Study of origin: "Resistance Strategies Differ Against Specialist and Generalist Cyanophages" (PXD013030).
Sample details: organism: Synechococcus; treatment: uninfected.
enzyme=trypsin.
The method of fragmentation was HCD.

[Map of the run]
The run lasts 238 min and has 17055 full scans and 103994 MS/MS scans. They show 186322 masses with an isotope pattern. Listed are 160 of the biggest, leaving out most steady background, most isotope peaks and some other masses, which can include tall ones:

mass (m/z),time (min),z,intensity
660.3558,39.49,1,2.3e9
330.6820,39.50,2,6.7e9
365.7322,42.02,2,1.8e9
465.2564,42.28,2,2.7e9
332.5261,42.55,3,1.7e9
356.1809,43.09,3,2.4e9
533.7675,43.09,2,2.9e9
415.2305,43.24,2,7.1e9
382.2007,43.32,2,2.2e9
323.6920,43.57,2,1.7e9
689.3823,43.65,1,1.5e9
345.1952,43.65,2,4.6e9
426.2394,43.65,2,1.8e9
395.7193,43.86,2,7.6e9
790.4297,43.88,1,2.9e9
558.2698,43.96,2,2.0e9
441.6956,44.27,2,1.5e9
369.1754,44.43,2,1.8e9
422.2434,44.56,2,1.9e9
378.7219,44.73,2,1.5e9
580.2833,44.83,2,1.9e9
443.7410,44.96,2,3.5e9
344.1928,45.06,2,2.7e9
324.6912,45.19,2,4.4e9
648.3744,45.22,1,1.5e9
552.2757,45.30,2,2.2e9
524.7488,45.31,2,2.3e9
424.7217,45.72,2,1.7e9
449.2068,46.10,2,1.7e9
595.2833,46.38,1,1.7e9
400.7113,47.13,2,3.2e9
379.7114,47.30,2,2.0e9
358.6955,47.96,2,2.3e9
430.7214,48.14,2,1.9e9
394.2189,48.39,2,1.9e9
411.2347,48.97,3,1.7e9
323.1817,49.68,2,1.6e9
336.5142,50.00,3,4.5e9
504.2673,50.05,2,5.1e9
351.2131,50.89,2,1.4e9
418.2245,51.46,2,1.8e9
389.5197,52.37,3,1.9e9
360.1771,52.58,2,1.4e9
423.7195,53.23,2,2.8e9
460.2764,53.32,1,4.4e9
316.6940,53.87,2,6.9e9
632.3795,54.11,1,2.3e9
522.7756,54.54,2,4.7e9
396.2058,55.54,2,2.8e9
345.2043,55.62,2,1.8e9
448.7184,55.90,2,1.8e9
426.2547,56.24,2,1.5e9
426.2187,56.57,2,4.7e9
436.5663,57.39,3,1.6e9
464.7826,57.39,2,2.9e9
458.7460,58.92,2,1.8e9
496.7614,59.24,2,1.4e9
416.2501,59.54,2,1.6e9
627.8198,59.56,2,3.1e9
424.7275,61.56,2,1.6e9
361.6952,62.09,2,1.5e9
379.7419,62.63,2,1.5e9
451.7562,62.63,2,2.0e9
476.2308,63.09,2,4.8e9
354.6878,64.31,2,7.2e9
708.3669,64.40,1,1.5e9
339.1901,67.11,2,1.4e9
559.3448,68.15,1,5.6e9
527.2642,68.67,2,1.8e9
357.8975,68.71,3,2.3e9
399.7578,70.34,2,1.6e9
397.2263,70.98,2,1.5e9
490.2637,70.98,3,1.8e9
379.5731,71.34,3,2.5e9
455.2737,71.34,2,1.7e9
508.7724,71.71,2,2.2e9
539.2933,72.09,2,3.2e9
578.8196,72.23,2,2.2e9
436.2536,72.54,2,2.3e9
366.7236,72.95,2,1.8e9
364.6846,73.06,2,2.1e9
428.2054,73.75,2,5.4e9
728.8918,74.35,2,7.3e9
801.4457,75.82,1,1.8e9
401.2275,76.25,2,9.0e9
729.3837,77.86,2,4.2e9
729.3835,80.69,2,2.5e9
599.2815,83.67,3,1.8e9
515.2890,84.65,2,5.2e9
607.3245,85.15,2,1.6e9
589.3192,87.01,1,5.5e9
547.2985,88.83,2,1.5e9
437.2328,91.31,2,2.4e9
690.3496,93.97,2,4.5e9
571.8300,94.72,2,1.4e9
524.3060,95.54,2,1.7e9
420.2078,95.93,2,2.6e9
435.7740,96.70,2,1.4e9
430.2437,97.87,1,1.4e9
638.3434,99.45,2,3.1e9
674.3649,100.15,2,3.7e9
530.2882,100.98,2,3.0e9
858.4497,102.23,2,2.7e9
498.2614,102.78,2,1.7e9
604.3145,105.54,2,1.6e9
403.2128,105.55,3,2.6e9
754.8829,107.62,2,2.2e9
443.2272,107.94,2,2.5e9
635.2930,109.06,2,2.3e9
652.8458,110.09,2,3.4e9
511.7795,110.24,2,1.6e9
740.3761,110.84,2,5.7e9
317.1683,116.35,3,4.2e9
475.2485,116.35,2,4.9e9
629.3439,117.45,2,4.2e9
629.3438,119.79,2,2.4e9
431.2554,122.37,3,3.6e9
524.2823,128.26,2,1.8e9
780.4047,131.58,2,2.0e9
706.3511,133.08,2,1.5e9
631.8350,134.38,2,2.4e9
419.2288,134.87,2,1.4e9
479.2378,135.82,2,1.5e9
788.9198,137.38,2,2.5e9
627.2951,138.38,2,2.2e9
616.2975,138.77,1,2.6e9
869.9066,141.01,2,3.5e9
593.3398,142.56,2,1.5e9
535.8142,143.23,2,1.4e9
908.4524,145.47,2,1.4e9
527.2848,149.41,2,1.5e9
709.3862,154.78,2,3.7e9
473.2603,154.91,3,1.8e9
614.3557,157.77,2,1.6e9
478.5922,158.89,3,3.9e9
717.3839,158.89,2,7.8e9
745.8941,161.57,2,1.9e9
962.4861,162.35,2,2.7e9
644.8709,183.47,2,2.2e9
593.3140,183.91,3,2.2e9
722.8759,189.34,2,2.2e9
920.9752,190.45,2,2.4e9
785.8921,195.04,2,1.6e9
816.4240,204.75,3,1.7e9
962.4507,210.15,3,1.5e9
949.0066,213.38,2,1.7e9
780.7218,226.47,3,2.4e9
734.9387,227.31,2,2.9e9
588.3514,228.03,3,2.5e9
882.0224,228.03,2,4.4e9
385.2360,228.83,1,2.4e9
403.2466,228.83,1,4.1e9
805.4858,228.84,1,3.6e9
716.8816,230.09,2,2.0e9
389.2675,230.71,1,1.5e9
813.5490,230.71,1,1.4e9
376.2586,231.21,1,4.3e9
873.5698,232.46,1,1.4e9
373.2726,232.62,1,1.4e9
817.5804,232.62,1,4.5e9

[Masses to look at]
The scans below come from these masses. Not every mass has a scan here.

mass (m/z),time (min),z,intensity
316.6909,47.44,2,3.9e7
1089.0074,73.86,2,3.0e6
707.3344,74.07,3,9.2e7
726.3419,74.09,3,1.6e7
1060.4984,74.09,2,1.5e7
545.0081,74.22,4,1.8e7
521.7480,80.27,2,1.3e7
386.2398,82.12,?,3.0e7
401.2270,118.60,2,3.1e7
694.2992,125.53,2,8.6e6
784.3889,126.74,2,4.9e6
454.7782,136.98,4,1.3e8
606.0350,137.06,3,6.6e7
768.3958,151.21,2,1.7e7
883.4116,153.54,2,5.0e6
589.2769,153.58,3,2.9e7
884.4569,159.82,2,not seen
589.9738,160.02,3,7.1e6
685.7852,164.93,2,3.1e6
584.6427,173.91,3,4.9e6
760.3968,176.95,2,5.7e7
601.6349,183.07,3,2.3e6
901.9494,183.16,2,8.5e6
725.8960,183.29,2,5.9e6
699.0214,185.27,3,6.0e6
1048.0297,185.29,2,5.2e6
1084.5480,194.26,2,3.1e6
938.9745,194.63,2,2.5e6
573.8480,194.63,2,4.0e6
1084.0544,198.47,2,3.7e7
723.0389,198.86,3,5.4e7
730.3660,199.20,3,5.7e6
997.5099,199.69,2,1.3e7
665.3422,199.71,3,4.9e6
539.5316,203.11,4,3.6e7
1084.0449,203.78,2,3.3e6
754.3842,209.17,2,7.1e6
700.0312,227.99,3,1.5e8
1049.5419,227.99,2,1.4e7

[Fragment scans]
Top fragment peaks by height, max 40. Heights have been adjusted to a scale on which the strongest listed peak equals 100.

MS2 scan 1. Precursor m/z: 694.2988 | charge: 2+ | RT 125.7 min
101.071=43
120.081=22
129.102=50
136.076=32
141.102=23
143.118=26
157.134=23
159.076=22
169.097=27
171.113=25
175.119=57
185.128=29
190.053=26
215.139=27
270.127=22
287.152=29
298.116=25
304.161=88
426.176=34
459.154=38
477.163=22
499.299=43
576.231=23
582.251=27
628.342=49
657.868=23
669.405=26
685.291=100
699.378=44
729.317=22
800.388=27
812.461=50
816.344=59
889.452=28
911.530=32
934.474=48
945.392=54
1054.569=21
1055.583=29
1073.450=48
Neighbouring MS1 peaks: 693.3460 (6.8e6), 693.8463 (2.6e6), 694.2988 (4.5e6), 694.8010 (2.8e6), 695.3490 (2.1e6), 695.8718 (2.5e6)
Identified fragments: 175.119 y1 +R, 304.161 y2 +E, 582.251 y4 +YD, 729.317 y5 +F, 816.344 y6 +S, 945.392 y7 +E, 1073.450 y8 +Q, 298.116 b2-17, 426.176 b3-17, 101.071 a1, 287.152 a2, 685.291 parent-18^2, 120.081 immonium F, 136.076 immonium Y
ID: QWQESFYDER
Conf.: high

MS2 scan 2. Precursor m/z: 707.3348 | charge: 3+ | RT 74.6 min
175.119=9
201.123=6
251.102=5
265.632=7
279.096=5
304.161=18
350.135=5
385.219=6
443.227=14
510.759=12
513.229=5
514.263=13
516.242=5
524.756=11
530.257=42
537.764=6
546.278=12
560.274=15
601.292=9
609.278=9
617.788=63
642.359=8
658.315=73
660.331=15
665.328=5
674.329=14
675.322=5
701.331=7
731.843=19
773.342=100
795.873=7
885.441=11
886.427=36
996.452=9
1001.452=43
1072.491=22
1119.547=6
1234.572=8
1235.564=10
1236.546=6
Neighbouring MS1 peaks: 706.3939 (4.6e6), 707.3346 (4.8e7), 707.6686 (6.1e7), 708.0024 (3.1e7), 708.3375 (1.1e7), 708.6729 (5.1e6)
Identified fragments: 175.119 y1 +R, 304.161 y2 +E, 530.257 y4 +PE, 265.632 y4^2, 601.292 y5 +A, 658.315 y6 +G, 773.342 y7 +D, 886.427 y8 +I, 1001.452 y9 +D, 1072.491 y10 +A, 1235.564 y11 +Y, 996.452 y18^2, 385.219 b4, 514.263 b5 +E, 642.359 b6 +K, 885.441 b8 +QD, 443.227 b8^2, 524.756 b9^2 +Y, 1119.547 b10 +A, 560.274 b10^2, 1234.572 b11 +D, 617.788 b11^2, 674.329 b12^2 +I, 731.843 b13^2 +D, 795.873 b15^2 +GA, 513.229 y4-17, 516.242 b9-17^2, 609.278 b11-17^2, 665.328 b12-18^2, 701.331 parent-18^3, 251.102 internal DY-28, 279.096 internal DY, 350.135 internal DYA
ID: KGQAEKQDYADIDGAPEER
Conf.: high

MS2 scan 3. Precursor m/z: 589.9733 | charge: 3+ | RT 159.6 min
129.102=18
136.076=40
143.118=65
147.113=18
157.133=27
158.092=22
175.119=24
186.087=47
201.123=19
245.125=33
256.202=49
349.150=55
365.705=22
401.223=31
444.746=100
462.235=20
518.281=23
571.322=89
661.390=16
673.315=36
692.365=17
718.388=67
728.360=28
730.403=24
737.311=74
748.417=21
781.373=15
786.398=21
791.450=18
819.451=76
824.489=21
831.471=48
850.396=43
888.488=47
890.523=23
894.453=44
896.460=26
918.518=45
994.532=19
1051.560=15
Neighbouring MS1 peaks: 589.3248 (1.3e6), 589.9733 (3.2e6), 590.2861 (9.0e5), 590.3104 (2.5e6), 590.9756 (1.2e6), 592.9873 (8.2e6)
Identified fragments: 147.113 y1 +K, 737.311 y6, 850.396 y7 +I, 748.417 b6, 819.451 b7 +A, 918.518 b8 +V, 129.102 y1-18, 673.315 y6-64, 786.398 y7-64, 730.403 b6-18, 365.705 b6-18^2, 401.223 b7-18^2, 890.523 a8
ID: RVFPFTAVIGQEEM(+15.99)K
Conf.: fairly high

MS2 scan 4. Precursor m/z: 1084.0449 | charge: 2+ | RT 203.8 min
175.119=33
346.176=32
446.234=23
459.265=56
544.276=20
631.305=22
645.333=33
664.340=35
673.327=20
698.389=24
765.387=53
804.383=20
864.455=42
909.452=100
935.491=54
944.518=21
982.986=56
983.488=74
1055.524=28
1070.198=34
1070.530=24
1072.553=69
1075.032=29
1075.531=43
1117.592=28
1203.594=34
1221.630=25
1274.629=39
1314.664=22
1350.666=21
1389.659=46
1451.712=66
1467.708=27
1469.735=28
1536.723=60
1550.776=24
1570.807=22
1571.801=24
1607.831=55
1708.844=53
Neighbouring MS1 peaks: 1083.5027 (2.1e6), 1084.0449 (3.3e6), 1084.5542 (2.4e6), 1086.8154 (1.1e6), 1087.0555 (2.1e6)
Identified fragments: 175.119 y1 +R, 645.333 y7, 944.518 y10 +SLV, 1221.630 y12 +NY, 1350.666 y13 +E, 1451.712 y14 +T, 1550.776 y15 +V, 346.176 b3 +TPF, 459.265 b4 +L, 1708.844 b16, 698.389 b7-18, 1075.531 parent-17^2
ID: TPFLGTVTENYSLVADGGIGR
Conf.: fairly high

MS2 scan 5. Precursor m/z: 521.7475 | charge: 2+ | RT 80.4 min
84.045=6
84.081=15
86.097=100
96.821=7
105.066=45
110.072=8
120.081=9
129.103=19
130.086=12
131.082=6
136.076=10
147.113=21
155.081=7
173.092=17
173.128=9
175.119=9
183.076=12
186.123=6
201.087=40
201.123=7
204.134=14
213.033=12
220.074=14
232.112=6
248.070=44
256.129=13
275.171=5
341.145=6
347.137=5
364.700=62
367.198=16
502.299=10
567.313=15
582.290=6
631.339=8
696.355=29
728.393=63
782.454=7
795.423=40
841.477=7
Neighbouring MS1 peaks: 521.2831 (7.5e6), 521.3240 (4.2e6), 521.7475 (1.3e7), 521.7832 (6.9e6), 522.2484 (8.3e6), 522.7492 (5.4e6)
Identified fragments: 147.113 y1 +K, 204.134 y2 +G, 367.198 y3 +Y, 567.313 y5 +SL, 696.355 y6 +E, 795.423 y7 +V, 248.070 b2 +SC(+57.02), 347.137 b3 +V, 129.103 y1-18, 130.086 y1-17, 186.123 y2-18, 220.074 a2, 173.128 internal SL-28, 201.123 internal SL, 84.045 immonium E-18, 84.081 immonium K-17, 86.097 immonium L/I, 136.076 immonium Y
ID: SC(+57.02)VESLYGK
Conf.: high
Likely also present: EALPENLQK [z=2] - 201.087 b2, 275.171 y2, 502.299 y4, 631.339 y5, 728.393 y6, 841.477 y7

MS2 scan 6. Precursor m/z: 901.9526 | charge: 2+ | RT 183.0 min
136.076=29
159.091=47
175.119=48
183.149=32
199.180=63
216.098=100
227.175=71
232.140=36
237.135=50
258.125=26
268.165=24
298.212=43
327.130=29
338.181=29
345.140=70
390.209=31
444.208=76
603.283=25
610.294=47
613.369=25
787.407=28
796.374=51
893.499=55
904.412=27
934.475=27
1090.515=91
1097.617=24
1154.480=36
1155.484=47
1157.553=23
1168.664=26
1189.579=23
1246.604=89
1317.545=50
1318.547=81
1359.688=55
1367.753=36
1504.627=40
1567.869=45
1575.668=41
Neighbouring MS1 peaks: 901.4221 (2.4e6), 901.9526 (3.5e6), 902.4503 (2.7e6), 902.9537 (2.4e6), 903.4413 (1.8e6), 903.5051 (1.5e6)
Identified fragments: 904.412 y8, 1090.515 y10 +SV, 1189.579 y11 +V, 1246.604 y12 +G, 1359.688 y13 +L, 216.098 b2 +NT, 345.140 b3 +E, 444.208 b4 +V, 327.130 b3-18, 338.181 internal SHL
ID: NTEVLGVSVDSQFSHLA
Conf.: fairly high

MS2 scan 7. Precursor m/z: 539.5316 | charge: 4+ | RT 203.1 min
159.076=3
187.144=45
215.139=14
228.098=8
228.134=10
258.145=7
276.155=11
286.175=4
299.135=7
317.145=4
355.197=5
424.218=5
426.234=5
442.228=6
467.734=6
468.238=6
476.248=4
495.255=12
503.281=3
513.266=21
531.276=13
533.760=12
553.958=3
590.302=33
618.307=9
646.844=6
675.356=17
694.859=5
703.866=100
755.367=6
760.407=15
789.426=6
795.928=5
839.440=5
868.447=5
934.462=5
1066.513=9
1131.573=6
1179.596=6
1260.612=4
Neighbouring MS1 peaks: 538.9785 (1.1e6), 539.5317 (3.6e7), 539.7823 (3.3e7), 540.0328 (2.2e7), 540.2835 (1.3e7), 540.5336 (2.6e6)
Identified fragments: no assignments
ID: not identified

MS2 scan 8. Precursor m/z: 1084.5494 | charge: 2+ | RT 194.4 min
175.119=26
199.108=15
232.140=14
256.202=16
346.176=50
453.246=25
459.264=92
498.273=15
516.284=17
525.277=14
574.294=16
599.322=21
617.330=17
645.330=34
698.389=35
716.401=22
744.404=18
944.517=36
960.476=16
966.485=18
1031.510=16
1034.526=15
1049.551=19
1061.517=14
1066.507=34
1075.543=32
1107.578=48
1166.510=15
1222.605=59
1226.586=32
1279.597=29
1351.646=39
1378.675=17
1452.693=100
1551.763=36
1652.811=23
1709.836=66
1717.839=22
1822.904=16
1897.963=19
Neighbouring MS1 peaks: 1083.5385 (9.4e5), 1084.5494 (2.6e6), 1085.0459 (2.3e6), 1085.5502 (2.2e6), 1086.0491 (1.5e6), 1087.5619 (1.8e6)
Against scan 4, the neutral mass is about 1.01 Da heavier. The peaks in common include that scan's b3, b4, y1, y7 and y10. Shifted by that mass: that scan's b16 to 1709.836, y13 to 1351.646, y14 to 1452.693, y15 to 1551.763.
Identified fragments: 175.119 y1 +R, 232.140 y2 +G, 574.294 y6, 645.330 y7 +A, 744.404 y8 +V, 944.517 y10 +SL, 1107.578 y11 +Y, 1222.605 y12 +N(+0.98), 1351.646 y13 +E, 1452.693 y14 +T, 1551.763 y15 +V, 1652.811 y16 +T, 1822.904 y18 +LG, 199.108 b2 +TP, 346.176 b3 +F, 459.264 b4 +L, 516.284 b5 +G, 617.330 b6 +T, 716.401 b7 +V, 1061.517 b10 +TEN(+0.98), 1709.836 b16, 498.273 b5-18, 599.322 b6-18, 698.389 b7-18, 1075.543 parent-18^2
ID: TPFLGTVTEN(+0.98)YSLVADGGIGR
Conf.: high

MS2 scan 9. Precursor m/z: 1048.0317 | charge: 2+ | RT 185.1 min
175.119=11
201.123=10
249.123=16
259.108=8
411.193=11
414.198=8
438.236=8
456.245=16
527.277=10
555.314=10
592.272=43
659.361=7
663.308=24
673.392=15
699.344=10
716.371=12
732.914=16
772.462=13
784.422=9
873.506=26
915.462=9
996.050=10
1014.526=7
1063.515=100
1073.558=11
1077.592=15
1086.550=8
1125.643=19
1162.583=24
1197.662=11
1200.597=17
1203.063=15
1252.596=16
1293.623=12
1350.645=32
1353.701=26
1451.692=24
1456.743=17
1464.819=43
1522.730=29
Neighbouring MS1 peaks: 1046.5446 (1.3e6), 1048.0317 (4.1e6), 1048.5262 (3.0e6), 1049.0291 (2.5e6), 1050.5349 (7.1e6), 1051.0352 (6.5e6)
Identified fragments: 175.119 y1 +R, 1063.515 y10, 1162.583 y11 +V, 1293.623 y12 +M, 1350.645 y13 +G, 1451.692 y14 +T, 1522.730 y15 +A, 201.123 b2 +SL, 456.245 b5-18, 555.314 b6-18, 784.422 b9-18, 915.462 b10-18, 1014.526 b11-18
ID: SLVSSVATGMVPSGWSATTTR
Conf.: fairly high

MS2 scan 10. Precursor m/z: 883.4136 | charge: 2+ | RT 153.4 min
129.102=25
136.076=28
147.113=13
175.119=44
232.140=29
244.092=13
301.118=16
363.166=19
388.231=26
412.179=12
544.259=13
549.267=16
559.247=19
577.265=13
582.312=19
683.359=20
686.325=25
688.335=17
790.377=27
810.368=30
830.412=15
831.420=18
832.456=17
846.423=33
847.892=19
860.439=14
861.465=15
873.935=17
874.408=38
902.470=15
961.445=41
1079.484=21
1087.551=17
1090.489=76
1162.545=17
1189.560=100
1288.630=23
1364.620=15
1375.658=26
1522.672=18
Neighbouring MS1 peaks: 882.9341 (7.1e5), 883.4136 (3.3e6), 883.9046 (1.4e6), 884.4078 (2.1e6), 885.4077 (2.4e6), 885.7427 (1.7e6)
Identified fragments: 175.119 y1 +R, 232.140 y2 +G, 388.231 y4 +GV, 582.312 y6 +GH, 683.359 y7 +T, 846.423 y8 +Y, 961.445 y9 +D, 1090.489 y10 +E, 1189.560 y11 +V, 1288.630 y12 +V, 1375.658 y13 +S, 688.335 y13^2, 790.377 y15^2 +GF, 847.892 y16^2 +N(+0.98), 244.092 b3 +AN(+0.98)G, 577.265 b6 +FSV, 559.247 b6-18, 549.267 a6, 874.408 parent-18^2, 136.076 immonium Y
ID: AN(+0.98)GFSVVEDYTGHGVGR
Conf.: high

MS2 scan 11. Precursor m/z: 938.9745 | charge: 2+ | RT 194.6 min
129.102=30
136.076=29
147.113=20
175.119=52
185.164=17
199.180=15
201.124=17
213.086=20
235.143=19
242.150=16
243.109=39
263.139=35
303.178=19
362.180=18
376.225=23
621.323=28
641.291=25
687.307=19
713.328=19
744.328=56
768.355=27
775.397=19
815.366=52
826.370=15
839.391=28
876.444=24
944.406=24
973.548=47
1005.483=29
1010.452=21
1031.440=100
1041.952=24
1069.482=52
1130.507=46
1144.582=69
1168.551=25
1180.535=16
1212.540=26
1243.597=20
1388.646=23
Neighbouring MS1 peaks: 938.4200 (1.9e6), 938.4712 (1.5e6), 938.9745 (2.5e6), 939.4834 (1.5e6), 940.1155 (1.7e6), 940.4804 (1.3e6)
Identified fragments: 175.119 y1 +R, 1144.582 y10, 1388.646 y12 +DE, 263.139 b2 +VY, 376.225 b3 +L, 235.143 a2, 136.076 immonium Y
ID: VYLLDEPMSNLDAQLR
Conf.: fairly high

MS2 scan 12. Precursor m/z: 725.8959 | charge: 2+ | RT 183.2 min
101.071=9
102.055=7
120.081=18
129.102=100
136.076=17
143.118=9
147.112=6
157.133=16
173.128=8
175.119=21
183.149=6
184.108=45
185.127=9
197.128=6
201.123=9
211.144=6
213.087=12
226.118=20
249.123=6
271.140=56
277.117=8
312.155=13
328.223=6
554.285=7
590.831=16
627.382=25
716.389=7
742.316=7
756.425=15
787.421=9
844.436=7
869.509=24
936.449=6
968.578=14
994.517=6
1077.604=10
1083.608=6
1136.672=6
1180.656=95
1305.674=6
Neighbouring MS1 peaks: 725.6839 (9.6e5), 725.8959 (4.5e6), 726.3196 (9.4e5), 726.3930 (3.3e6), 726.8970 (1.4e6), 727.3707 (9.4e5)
Identified fragments: 175.119 y1 +R, 627.382 y5, 756.425 y6 +E, 869.509 y7 +L, 968.578 y8 +V, 1083.608 y9 +D, 1180.656 y10 +P, 590.831 y10^2, 271.140 b2 +(+57.02)-VN, 129.102 a1, 183.149 internal PL-28, 211.144 internal PL, 213.087 internal PD, 312.155 internal PDV, 554.285 internal PDVLE, 102.055 immonium E
ID: (+57.02)-VNPDVLEPLLER
Conf.: medium

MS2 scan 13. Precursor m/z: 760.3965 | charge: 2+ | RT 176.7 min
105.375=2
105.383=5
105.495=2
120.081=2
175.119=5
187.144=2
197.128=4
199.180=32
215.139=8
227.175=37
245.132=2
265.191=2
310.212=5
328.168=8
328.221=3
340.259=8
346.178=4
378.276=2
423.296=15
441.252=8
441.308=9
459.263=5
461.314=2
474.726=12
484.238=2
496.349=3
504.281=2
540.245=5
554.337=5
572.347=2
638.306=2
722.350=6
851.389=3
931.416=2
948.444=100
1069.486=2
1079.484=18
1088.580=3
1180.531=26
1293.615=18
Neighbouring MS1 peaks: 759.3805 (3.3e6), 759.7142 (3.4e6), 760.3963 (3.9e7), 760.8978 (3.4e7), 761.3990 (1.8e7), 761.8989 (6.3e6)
Identified fragments: 175.119 y1 +R, 504.281 y4 +SIE, 722.350 y6 +SM, 851.389 y7 +E, 948.444 y8 +P, 474.726 y8^2, 1079.484 y9 +M, 540.245 y9^2, 1180.531 y10 +T, 1293.615 y11 +L, 227.175 b2 +LI, 340.259 b3 +L, 441.308 b4 +T, 572.347 b5 +M, 931.416 y8-17, 638.306 y11-18^2, 423.296 b4-18, 554.337 b5-18, 199.180 a2, 187.144 internal LT-28, 197.128 internal LT-18, 215.139 internal LT, 310.212 internal ILT-18, 328.168 internal LTM-18, 328.221 internal ILT, 346.178 internal LTM, 459.263 internal ILTM
ID: LILTMPESMSIER
Conf.: high

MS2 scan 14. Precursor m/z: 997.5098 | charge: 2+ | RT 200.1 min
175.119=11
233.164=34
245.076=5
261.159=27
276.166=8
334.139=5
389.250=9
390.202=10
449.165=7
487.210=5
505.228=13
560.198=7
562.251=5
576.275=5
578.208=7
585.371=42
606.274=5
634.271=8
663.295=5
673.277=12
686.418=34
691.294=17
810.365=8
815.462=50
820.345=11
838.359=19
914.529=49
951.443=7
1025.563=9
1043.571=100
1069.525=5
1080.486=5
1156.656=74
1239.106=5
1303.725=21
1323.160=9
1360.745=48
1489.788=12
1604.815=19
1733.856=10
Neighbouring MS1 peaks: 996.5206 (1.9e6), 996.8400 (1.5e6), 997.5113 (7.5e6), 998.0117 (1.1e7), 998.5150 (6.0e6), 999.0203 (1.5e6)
Identified fragments: 175.119 y1 +R, 276.166 y2 +T, 389.250 y3 +L, 585.371 y5 +PV, 686.418 y6 +T, 815.462 y7 +E, 914.529 y8 +V, 1043.571 y9 +E, 1156.656 y10 +I, 1303.725 y11 +F, 1360.745 y12 +G, 1489.788 y13 +E, 1604.815 y14 +D, 1733.856 y15 +E, 261.159 b2 +FL, 390.202 b3 +E, 505.228 b4 +D, 634.271 b5 +E, 691.294 b6 +G, 838.359 b7 +F, 951.443 b8 +I, 1080.486 b9 +E, 1025.563 y9-18, 673.277 b6-18, 820.345 b7-18, 233.164 a2, 606.274 a5, 663.295 a6, 810.365 a7, 245.076 internal ED, 334.139 internal EGF, 449.165 internal DEGF
ID: FLEDEGFIEVETPVLTR
Conf.: high

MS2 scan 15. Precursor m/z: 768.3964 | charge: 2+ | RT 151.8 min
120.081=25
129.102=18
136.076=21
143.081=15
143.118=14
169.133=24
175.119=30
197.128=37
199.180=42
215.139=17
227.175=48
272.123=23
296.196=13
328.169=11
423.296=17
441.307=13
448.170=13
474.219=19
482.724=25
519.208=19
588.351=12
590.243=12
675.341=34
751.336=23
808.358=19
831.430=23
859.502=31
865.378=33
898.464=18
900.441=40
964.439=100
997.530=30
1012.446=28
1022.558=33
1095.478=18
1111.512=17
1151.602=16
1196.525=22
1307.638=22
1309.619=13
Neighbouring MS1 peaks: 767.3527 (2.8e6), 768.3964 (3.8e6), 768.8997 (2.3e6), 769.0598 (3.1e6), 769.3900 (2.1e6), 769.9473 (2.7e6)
Against scan 13, this peptide measures about 16.00 Da heavier. Shared peaks include that scan's b2, b4 and y1. Shifted by that mass, divided by the ion's charge: that scan's y8 to 964.439, y8^2 to 482.724, y9 to 1095.478, y10 to 1196.525, y11 to 1309.619.
Identified fragments: 175.119 y1 +R, 964.439 y8, 482.724 y8^2, 1095.478 y9 +M, 1196.525 y10 +T, 1309.619 y11 +L, 227.175 b2 +LI, 441.307 b4 +LT, 900.441 y8-64, 423.296 b4-18, 199.180 a2
ID: LILTMPESM(+15.99)SIER
Conf.: fairly high
Likely also present: AAELEYGTLATLQR [z=2] - 143.081 b2, 272.123 b3, 859.502 y8, 1022.558 y9, 1151.602 y10

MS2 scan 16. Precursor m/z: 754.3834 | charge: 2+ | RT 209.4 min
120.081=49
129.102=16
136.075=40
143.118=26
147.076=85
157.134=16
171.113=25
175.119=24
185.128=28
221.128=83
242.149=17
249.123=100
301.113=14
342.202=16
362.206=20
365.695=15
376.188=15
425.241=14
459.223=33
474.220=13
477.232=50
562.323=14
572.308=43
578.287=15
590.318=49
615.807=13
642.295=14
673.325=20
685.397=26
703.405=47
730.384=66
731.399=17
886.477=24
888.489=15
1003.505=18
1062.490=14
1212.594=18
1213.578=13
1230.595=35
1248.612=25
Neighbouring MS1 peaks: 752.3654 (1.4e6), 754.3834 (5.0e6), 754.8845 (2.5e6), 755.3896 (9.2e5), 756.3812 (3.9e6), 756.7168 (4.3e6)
Identified fragments: 147.076 y2 +AG, 249.123 b2 +TF, 362.206 b3 +I, 477.232 b4 +D, 590.318 b5 +L, 703.405 b6 +L, 888.489 b8 +GQ, 1003.505 b9 +D, 1248.612 b12 +STG, 242.149 y3-18, 459.223 b4-18, 572.308 b5-18, 685.397 b6-18, 1230.595 b12-18, 221.128 a2, 562.323 a5, 143.118 internal LG-28, 157.134 internal LA-28, 171.113 internal LG, 185.128 internal LA, 301.113 internal GQD, 342.202 internal IDL, 376.188 internal FID, 120.081 immonium F
ID: TFIDLLGQDSTGLAG
Conf.: high

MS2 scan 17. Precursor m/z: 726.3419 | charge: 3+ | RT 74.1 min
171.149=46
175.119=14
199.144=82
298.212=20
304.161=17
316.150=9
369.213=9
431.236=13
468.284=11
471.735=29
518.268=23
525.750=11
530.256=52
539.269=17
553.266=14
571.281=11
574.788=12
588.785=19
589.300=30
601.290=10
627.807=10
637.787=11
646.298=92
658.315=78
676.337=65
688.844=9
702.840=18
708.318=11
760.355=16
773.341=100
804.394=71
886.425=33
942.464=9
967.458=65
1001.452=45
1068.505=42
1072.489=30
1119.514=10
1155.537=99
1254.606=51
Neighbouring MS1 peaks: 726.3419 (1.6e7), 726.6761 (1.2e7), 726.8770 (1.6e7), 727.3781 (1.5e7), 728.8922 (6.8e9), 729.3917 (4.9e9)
Relative to scan 2, this peptide measures about 57.02 Da heavier. Shared peaks include that scan's y2, y4, y5, y6, y7, y8, y9 and y10. Moved by the same mass, divided by the ion's charge: that scan's b5 to 571.281, b8 to 942.464, b8^2 to 471.735, b9^2 to 553.266, b10^2 to 588.785.
Identified fragments: 175.119 y1 +R, 304.161 y2 +E, 530.256 y4 +PE, 601.290 y5 +A, 658.315 y6 +G, 773.341 y7 +D, 886.425 y8 +I, 1001.452 y9 +D, 1072.489 y10 +A, 571.281 b5, 942.464 b8 +KQD, 471.735 b8^2, 553.266 b9^2 +Y, 588.785 b10^2 +A, 646.298 b11^2 +D, 702.840 b12^2 +I, 760.355 b13^2 +D, 637.787 b11-17^2
ID: (+57.02)-KGQAEKQDYADIDGAPEER
Conf.: medium
Not ruled out: K(+57.02)GQAEKQDYADIDGAPEER (very low)

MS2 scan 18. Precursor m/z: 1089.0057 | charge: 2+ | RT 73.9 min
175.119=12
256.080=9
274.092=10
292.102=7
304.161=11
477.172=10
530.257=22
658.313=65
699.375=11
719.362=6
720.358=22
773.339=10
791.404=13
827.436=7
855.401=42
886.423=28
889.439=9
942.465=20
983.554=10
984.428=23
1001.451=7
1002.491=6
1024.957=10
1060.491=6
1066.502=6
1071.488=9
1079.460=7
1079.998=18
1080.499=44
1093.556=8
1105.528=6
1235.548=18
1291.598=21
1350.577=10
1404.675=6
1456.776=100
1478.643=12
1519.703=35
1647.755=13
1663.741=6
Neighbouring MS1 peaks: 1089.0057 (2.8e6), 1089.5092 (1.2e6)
Relative to scan 2, this peptide measures about 57.01 Da heavier. Shared peaks include scan 2's y1, y2, y4, y6, y7, y8, y9 and y11. Shifted by that mass, divided by the ion's charge: scan 2's b6 to 699.375, b8 to 942.465, b11 to 1291.598, y18^2 to 1024.957.
Identified fragments: 175.119 y1 +R, 304.161 y2 +E, 530.257 y4 +PE, 658.313 y6 +GA, 773.339 y7 +D, 886.423 y8 +I, 1001.451 y9 +D, 1235.548 y11 +YA, 1350.577 y12 +D, 1478.643 y13 +Q, 1663.741 y14 +K(+57.02), 1024.957 y18^2, 699.375 b6, 827.436 b7 +Q, 942.465 b8 +D, 1105.528 b9 +Y, 1291.598 b11 +AD, 1404.675 b12 +I, 1519.703 b13 +D, 1647.755 b15 +GA, 984.428 y9-17, 1079.998 parent-18^2, 1080.499 parent-17^2
ID: KGQAEK(+57.02)QDYADIDGAPEER
Conf.: medium
Not ruled out: KGQAE(+57.02)KQDYADIDGAPEER (very low)

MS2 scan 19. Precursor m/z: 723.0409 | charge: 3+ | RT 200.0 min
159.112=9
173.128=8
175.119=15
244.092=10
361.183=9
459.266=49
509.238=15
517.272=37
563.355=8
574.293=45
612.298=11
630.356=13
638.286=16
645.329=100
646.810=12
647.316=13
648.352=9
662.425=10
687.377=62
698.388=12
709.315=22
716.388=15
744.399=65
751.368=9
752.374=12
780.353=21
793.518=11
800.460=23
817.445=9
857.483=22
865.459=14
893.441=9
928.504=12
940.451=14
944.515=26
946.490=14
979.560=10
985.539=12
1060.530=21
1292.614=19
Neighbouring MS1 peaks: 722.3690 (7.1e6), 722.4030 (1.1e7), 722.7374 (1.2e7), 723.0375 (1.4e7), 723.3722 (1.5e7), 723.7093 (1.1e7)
The same neutral mass as scan 4, at another charge, but 4 min earlier. Shared peaks include scan 4's y1, y7 and y10.
Identified fragments: 175.119 y1 +R, 574.293 y6, 645.329 y7 +A, 744.399 y8 +V, 857.483 y9 +L, 944.515 y10 +S, 817.445 b8, 946.490 b9 +E, 1060.530 b10 +N, 698.388 b7-18, 1292.614 b12-18, 244.092 internal EN
ID: TPFLGTVTENYSLVADGGIGR
Conf.: high

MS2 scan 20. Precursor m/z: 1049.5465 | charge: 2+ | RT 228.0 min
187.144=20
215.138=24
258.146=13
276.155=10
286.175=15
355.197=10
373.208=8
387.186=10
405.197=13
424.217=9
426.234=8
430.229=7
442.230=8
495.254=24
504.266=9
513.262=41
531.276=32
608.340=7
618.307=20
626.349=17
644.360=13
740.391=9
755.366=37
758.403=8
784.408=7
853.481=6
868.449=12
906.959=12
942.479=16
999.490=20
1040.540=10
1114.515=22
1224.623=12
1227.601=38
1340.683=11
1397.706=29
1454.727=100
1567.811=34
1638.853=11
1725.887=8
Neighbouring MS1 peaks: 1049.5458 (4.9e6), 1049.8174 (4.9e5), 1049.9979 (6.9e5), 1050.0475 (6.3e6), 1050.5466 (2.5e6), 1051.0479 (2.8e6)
Identified fragments: 276.155 y2 +EK, 405.197 y3 +E, 504.266 y4 +V, 618.307 y5 +N, 755.366 y6 +H, 868.449 y7 +I, 999.490 y8 +M, 1114.515 y9 +D, 1227.601 y10 +L, 1340.683 y11 +I, 1397.706 y12 +G, 1454.727 y13 +G, 1567.811 y14 +I, 784.408 y14^2, 1638.853 y15 +A, 1725.887 y16 +S, 906.959 y17^2 +S, 942.479 y18^2 +A, 215.138 b2 +TL, 286.175 b3 +A, 373.208 b4 +S, 531.276 b6 +SA, 644.360 b7 +I, 758.403 b9 +GG, 258.146 y2-18, 387.186 y3-18, 355.197 b4-18, 442.230 b5-18, 513.262 b6-18, 626.349 b7-18, 740.391 b9-18, 853.481 b10-18, 187.144 a2, 1040.540 parent-18^2
ID: TLASSAIGGILDMIHNVEEK
Conf.: high

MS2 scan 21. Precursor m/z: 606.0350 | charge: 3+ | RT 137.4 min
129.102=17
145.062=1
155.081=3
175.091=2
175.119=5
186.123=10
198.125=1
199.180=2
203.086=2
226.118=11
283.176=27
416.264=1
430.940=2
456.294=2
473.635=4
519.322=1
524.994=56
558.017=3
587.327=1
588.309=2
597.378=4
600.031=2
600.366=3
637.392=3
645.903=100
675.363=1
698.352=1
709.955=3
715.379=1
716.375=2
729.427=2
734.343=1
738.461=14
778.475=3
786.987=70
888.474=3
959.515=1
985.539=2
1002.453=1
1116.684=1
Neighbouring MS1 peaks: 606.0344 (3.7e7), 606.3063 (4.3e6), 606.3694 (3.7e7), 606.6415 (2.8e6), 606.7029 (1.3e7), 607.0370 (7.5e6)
Identified fragments: 175.119 y1 +R, 456.294 y4 +PAL, 597.378 y11^2, 645.903 y12^2 +P, 709.955 y13^2 +K, 738.461 y14^2 +G, 786.987 y15^2 +P, 524.994 y15^3, 558.017 y16^3 +V, 145.062 b2 +GS, 729.427 b15^2, 637.392 y12-17^2, 778.475 y15-17^2, 226.118 b3-18, 600.031 parent-18^3, 600.366 parent-17^3, 155.081 internal PG, 186.123 internal GK, 283.176 internal PGK
ID: GSVPGKPGALLNIRPALR
Conf.: high

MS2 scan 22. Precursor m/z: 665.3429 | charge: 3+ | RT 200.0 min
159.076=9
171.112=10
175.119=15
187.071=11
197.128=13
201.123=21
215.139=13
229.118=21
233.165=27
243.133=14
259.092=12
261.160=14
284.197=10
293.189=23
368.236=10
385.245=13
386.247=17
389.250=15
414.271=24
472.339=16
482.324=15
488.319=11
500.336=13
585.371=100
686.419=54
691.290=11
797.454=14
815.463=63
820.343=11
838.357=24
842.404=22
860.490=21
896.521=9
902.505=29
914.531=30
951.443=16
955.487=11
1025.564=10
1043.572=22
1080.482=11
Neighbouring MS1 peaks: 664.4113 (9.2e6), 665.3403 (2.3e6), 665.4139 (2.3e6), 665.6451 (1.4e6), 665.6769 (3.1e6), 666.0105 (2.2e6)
The same neutral mass as scan 14, in a different charge state and at about the same time. Shared peaks include scan 14's b9, y1, y3, y5, y6, y7, y8 and y9.
Identified fragments: 175.119 y1 +R, 389.250 y3 +LT, 488.319 y4 +V, 585.371 y5 +P, 293.189 y5^2, 686.419 y6 +T, 815.463 y7 +E, 914.531 y8 +V, 1043.572 y9 +E, 261.160 b2 +FL, 691.290 b6, 838.357 b7 +F, 951.443 b8 +I, 1080.482 b9 +E, 797.454 y7-18, 896.521 y8-18, 1025.564 y9-18, 820.343 b7-18, 233.165 a2, 159.076 internal EG-28, 187.071 internal EG, 197.128 internal PV, 201.123 internal EV-28, 215.139 internal LT, 229.118 internal EV, 243.133 internal LE
ID: FLEDEGFIEVETPVLTR
Conf.: high

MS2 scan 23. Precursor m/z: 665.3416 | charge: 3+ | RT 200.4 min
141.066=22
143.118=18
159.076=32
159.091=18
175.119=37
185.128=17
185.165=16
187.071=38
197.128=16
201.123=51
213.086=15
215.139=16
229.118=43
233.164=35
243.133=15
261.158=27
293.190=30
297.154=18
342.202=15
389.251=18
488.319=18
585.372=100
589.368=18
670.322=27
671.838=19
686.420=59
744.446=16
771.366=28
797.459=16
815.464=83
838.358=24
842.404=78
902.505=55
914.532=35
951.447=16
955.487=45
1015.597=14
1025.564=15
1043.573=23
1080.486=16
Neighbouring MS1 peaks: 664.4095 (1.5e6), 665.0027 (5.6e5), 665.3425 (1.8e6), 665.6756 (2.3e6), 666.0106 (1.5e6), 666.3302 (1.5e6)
The same neutral mass as scan 14, at another charge and at about the same time. Shared peaks include scan 14's b9, y1, y3, y5, y6, y7, y8 and y9.
Identified fragments: 175.119 y1 +R, 389.251 y3 +LT, 488.319 y4 +V, 585.372 y5 +P, 293.190 y5^2, 686.420 y6 +T, 815.464 y7 +E, 914.532 y8 +V, 1043.573 y9 +E, 261.158 b2 +FL, 838.358 b7, 951.447 b8 +I, 1080.486 b9 +E, 797.459 y7-18, 1025.564 y9-18, 233.164 a2, 159.076 internal EG-28, 187.071 internal EG, 197.128 internal PV, 201.123 internal EV-28, 215.139 internal LT, 229.118 internal EV, 243.133 internal LE, 342.202 internal IEV
ID: FLEDEGFIEVETPVLTR
Conf.: high

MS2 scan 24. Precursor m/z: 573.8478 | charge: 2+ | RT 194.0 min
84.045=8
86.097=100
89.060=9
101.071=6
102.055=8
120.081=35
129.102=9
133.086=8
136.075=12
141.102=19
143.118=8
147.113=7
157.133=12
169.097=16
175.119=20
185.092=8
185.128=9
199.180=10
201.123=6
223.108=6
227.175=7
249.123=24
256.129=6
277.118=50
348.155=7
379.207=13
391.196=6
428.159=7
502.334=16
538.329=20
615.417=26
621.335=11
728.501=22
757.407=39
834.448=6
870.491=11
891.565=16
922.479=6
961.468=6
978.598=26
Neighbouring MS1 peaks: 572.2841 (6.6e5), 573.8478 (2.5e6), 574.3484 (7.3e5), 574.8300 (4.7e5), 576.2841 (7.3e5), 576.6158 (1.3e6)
Identified fragments: 175.119 y1 +R, 502.334 y4 +TLI, 615.417 y5 +L, 728.501 y6 +L, 891.565 y7 +Y, 978.598 y8 +S, 538.329 y9^2 +P, 169.097 b2 +AP, 256.129 b3 +S, 141.102 a2, 185.092 internal PS, 199.180 internal LL-28, 227.175 internal LL, 348.155 internal PSY, 86.097 immonium L/I, 136.075 immonium Y
ID: APSYLLTLIR
Conf.: high

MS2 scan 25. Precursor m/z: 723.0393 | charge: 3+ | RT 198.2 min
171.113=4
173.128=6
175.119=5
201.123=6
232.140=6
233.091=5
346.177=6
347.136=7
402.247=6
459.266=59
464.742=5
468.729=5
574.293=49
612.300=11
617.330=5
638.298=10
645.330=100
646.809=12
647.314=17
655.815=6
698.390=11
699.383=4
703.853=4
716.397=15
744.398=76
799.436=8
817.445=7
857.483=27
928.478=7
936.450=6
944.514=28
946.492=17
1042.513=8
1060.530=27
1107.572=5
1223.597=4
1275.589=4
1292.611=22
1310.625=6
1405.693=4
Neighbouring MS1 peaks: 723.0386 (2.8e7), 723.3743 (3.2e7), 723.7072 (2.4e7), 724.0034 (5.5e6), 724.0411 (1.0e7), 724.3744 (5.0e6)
Same precursor as scan 19, but 2 min earlier. Recurring here: that scan's b9, b10, y1, y6, y7, y8, y9 and y10.
Identified fragments: 175.119 y1 +R, 232.140 y2 +G, 402.247 y4 +GI, 574.293 y6 +DG, 645.330 y7 +A, 744.398 y8 +V, 857.483 y9 +L, 944.514 y10 +S, 1107.572 y11 +Y, 346.177 b3 +TPF, 617.330 b6 +LGT, 716.397 b7 +V, 817.445 b8 +T, 946.492 b9 +E, 1060.530 b10 +N, 1223.597 b11 +Y, 1310.625 b12 +S, 698.390 b7-18, 799.436 b8-18, 928.478 b9-18, 1042.513 b10-18, 1292.611 b12-18, 1405.693 b13-18, 171.113 a2, 173.128 internal TV-28, 201.123 internal TV
ID: TPFLGTVTENYSLVADGGIGR
Conf.: fairly high

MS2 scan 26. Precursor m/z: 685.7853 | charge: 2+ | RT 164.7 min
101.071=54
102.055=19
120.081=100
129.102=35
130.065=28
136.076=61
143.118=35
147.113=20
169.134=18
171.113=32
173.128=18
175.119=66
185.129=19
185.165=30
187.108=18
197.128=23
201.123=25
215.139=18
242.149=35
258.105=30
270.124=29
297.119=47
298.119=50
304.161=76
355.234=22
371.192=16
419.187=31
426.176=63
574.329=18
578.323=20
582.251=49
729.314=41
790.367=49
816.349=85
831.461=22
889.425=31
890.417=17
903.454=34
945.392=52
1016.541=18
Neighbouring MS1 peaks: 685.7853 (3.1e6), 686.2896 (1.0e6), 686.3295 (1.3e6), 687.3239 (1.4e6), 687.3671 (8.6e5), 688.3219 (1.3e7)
Compared with scan 1, this peptide measures about 17.03 Da lighter. The peaks in common include that scan's y1, y2, y4, y5, y6 and y7.
Identified fragments: 175.119 y1 +R, 304.161 y2 +E, 419.187 y3 +D, 582.251 y4 +Y, 729.314 y5 +F, 816.349 y6 +S, 945.392 y7 +E, 298.119 b2 +(-17.03)-QW, 426.176 b3 +Q, 270.124 a2, 101.071 immonium Q, 102.055 immonium E, 120.081 immonium F, 136.076 immonium Y
ID: (-17.03)-QWQESFYDER
Conf.: high

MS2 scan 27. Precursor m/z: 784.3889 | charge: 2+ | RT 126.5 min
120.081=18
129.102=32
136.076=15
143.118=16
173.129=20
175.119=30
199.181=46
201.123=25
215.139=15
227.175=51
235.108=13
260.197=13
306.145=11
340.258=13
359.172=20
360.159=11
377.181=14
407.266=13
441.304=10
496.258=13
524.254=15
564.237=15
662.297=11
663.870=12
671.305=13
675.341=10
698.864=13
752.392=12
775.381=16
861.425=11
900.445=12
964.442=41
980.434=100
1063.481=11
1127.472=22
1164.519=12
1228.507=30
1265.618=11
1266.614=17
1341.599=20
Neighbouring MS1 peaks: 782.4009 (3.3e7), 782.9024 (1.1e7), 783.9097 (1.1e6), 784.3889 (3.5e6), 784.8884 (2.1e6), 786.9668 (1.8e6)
Identified fragments: 175.119 y1 +R, 980.434 y8, 1127.472 y9 +M(+15.99), 564.237 y9^2, 1228.507 y10 +T, 1341.599 y11 +L, 671.305 y11^2, 227.175 b2 +LI, 340.258 b3 +L, 441.304 b4 +T, 1164.519 y10-64, 662.297 y11-18^2, 199.181 a2, 752.392 parent-64^2, 775.381 parent-18^2, 173.129 internal SI-28, 201.123 internal SI, 215.139 internal LT
ID: LILTM(+15.99)PESM(+31.99)SIER
Conf.: very low

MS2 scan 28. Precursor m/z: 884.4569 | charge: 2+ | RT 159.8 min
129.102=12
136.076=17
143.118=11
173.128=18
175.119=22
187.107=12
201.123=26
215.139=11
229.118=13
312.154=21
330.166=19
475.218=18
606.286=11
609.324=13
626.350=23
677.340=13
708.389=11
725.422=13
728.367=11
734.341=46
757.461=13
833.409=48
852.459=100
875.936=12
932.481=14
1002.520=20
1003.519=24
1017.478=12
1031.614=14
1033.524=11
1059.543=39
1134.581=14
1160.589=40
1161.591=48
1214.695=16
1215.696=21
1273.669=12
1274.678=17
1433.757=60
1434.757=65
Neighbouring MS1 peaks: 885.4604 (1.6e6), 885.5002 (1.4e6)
Identified fragments: no assignments
ID: no confident match
Several fragments fit a peptide of similar m/z: DLTYLTGPDLSSTVQR [z=2] - 175.119 y1, 229.118 b2, 330.166 b3, 1002.520 y9, 1059.543 y10, 1160.589 y11, 1273.669 y12

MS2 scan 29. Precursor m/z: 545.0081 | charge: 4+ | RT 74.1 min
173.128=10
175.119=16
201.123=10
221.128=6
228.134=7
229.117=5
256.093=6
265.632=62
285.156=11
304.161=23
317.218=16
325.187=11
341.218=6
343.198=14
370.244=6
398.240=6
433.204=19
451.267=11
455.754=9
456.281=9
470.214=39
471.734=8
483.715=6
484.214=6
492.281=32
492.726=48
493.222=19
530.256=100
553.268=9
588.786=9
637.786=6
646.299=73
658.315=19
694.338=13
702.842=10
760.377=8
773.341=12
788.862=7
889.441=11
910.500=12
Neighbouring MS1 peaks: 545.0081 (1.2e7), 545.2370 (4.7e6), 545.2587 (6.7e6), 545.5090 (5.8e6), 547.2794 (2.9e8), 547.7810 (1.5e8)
Identified fragments: 175.119 y1 +R, 304.161 y2 +E, 433.204 y3 +E, 530.256 y4 +P, 265.632 y4^2, 658.315 y6 +GA, 773.341 y7 +D, 471.734 b8^2, 553.268 b9^2 +Y, 588.786 b10^2 +A, 646.299 b11^2 +D, 702.842 b12^2 +I, 788.862 b14^2 +DG, 637.786 b11-17^2, 201.123 internal DI-28, 229.117 internal DI
ID: (+57.02)-KGQAEKQDYADIDGAPEER
Conf.: low
Not ruled out: KGQAEK(+57.02)QDYADIDGAPEER (very low); K(+57.02)GQAEKQDYADIDGAPEER (very low)

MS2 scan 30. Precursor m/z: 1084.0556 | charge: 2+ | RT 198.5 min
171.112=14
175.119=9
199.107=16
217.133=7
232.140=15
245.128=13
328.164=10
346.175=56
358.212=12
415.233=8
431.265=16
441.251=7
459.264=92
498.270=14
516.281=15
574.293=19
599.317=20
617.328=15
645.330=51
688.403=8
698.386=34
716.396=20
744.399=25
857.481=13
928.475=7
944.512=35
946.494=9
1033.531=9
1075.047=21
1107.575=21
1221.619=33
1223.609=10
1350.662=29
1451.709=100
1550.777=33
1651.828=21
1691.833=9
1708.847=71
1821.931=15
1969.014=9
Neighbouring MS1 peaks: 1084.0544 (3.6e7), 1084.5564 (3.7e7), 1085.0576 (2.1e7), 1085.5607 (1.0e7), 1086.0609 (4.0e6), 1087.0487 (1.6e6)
Same neutral mass as scan 25, at another charge and at about the same time. The peaks in common include scan 25's y1, y2, y6, y7, y8, y9, y10 and y11.
Identified fragments: 175.119 y1 +R, 232.140 y2 +G, 574.293 y6, 645.330 y7 +A, 744.399 y8 +V, 857.481 y9 +L, 944.512 y10 +S, 1107.575 y11 +Y, 1221.619 y12 +N, 1350.662 y13 +E, 1451.709 y14 +T, 1550.777 y15 +V, 1651.828 y16 +T, 1821.931 y18 +LG, 1969.014 y19 +F, 1033.531 y20^2 +P, 199.107 b2 +TP, 346.175 b3 +F, 459.264 b4 +L, 516.281 b5 +G, 617.328 b6 +T, 716.396 b7 +V, 946.494 b9 +TE, 1708.847 b16, 328.164 b3-18, 441.251 b4-18, 498.270 b5-18, 599.317 b6-18, 698.386 b7-18, 928.475 b9-18, 171.112 a2, 431.265 a4, 688.403 a7, 1075.047 parent-18^2, 217.133 internal PF-28, 245.128 internal PF, 358.212 internal PFL, 415.233 internal PFLG
ID: TPFLGTVTENYSLVADGGIGR
Conf.: high

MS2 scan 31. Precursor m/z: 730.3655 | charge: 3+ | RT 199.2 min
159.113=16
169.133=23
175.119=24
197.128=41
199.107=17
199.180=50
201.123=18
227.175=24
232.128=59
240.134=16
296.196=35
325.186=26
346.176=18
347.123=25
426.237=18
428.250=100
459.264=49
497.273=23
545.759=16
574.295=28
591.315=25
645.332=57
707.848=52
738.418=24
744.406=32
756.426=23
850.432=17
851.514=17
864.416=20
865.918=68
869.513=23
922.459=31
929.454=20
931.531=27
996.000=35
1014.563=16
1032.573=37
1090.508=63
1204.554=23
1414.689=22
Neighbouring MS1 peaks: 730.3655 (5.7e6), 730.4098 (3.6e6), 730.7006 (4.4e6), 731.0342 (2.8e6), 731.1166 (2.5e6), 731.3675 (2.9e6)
Identified fragments: 175.119 y1 +R, 574.295 y6, 645.332 y7 +A, 744.406 y8 +V, 865.918 y17^2, 922.459 y18^2 +L, 996.000 y19^2 +F, 199.107 b2 +TP, 346.176 b3 +F, 459.264 b4 +L
ID: TPFLGTVTENYSLVADGGIGR, carrying a sodium ion in place of a proton (+21.982 Da) at an undetermined site
Conf.: low

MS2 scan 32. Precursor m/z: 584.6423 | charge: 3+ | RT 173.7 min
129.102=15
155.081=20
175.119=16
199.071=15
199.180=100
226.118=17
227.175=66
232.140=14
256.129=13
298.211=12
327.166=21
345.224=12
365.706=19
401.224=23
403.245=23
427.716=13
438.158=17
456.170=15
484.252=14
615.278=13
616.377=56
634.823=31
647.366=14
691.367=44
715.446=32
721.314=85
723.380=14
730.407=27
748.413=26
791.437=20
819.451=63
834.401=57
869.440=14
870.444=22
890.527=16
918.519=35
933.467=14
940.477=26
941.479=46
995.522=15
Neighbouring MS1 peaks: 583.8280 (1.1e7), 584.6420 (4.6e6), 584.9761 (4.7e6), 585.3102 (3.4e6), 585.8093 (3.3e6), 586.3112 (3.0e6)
Compared with scan 3, the neutral mass is about 15.99 Da lighter. Shared peaks include scan 3's b6, b7 and b8. Moved by the same mass: scan 3's y6 to 721.314, y7 to 834.401.
Identified fragments: 721.314 y6, 834.401 y7 +I, 933.467 y8 +V, 403.245 b3 +RVF, 647.366 b5 +PF, 748.413 b6 +T, 819.451 b7 +A, 918.519 b8 +V, 129.102 y1-18, 730.407 b6-18, 365.706 b6-18^2, 401.224 b7-18^2, 890.527 a8
ID: RVFPFTAVIGQEEMK
Conf.: fairly high

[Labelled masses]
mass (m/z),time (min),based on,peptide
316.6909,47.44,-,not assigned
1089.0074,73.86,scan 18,KGQAEK(+57.02)QDYADIDGAPEER (uncertain)
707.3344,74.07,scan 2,KGQAEKQDYADIDGAPEER
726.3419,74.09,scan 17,(+57.02)-KGQAEKQDYADIDGAPEER (uncertain)
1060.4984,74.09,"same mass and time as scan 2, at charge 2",KGQAEKQDYADIDGAPEER
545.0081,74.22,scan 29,(+57.02)-KGQAEKQDYADIDGAPEER (only a guess)
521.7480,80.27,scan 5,SC(+57.02)VESLYGK
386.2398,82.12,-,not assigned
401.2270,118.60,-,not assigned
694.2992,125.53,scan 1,QWQESFYDER
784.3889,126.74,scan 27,LILTM(+15.99)PESM(+31.99)SIER (only a guess)
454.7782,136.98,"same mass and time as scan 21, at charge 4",GSVPGKPGALLNIRPALR
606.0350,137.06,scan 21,GSVPGKPGALLNIRPALR
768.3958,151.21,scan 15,LILTMPESM(+15.99)SIER
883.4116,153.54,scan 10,AN(+0.98)GFSVVEDYTGHGVGR
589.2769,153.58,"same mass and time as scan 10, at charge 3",AN(+0.98)GFSVVEDYTGHGVGR
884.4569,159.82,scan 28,not assigned
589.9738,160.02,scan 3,RVFPFTAVIGQEEM(+15.99)K
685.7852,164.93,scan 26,(-17.03)-QWQESFYDER
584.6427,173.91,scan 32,RVFPFTAVIGQEEMK
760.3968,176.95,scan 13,LILTMPESMSIER
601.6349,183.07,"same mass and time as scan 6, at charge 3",NTEVLGVSVDSQFSHLA
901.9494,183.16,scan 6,NTEVLGVSVDSQFSHLA
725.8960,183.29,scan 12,(+57.02)-VNPDVLEPLLER (uncertain)
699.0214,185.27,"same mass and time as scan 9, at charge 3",SLVSSVATGMVPSGWSATTTR
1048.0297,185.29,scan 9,SLVSSVATGMVPSGWSATTTR
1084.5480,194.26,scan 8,TPFLGTVTEN(+0.98)YSLVADGGIGR
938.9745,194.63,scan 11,VYLLDEPMSNLDAQLR
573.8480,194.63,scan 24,APSYLLTLIR
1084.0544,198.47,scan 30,TPFLGTVTENYSLVADGGIGR
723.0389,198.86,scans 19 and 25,TPFLGTVTENYSLVADGGIGR
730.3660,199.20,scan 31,"TPFLGTVTENYSLVADGGIGR, carrying a sodium ion in place of a proton (+21.982 Da) at an undetermined site (only a guess)"
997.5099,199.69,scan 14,FLEDEGFIEVETPVLTR
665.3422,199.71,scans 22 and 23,FLEDEGFIEVETPVLTR
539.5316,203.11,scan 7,not assigned
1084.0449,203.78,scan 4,TPFLGTVTENYSLVADGGIGR
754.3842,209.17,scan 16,TFIDLLGQDSTGLAG
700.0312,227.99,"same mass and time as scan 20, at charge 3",TLASSAIGGILDMIHNVEEK
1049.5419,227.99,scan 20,TLASSAIGGILDMIHNVEEK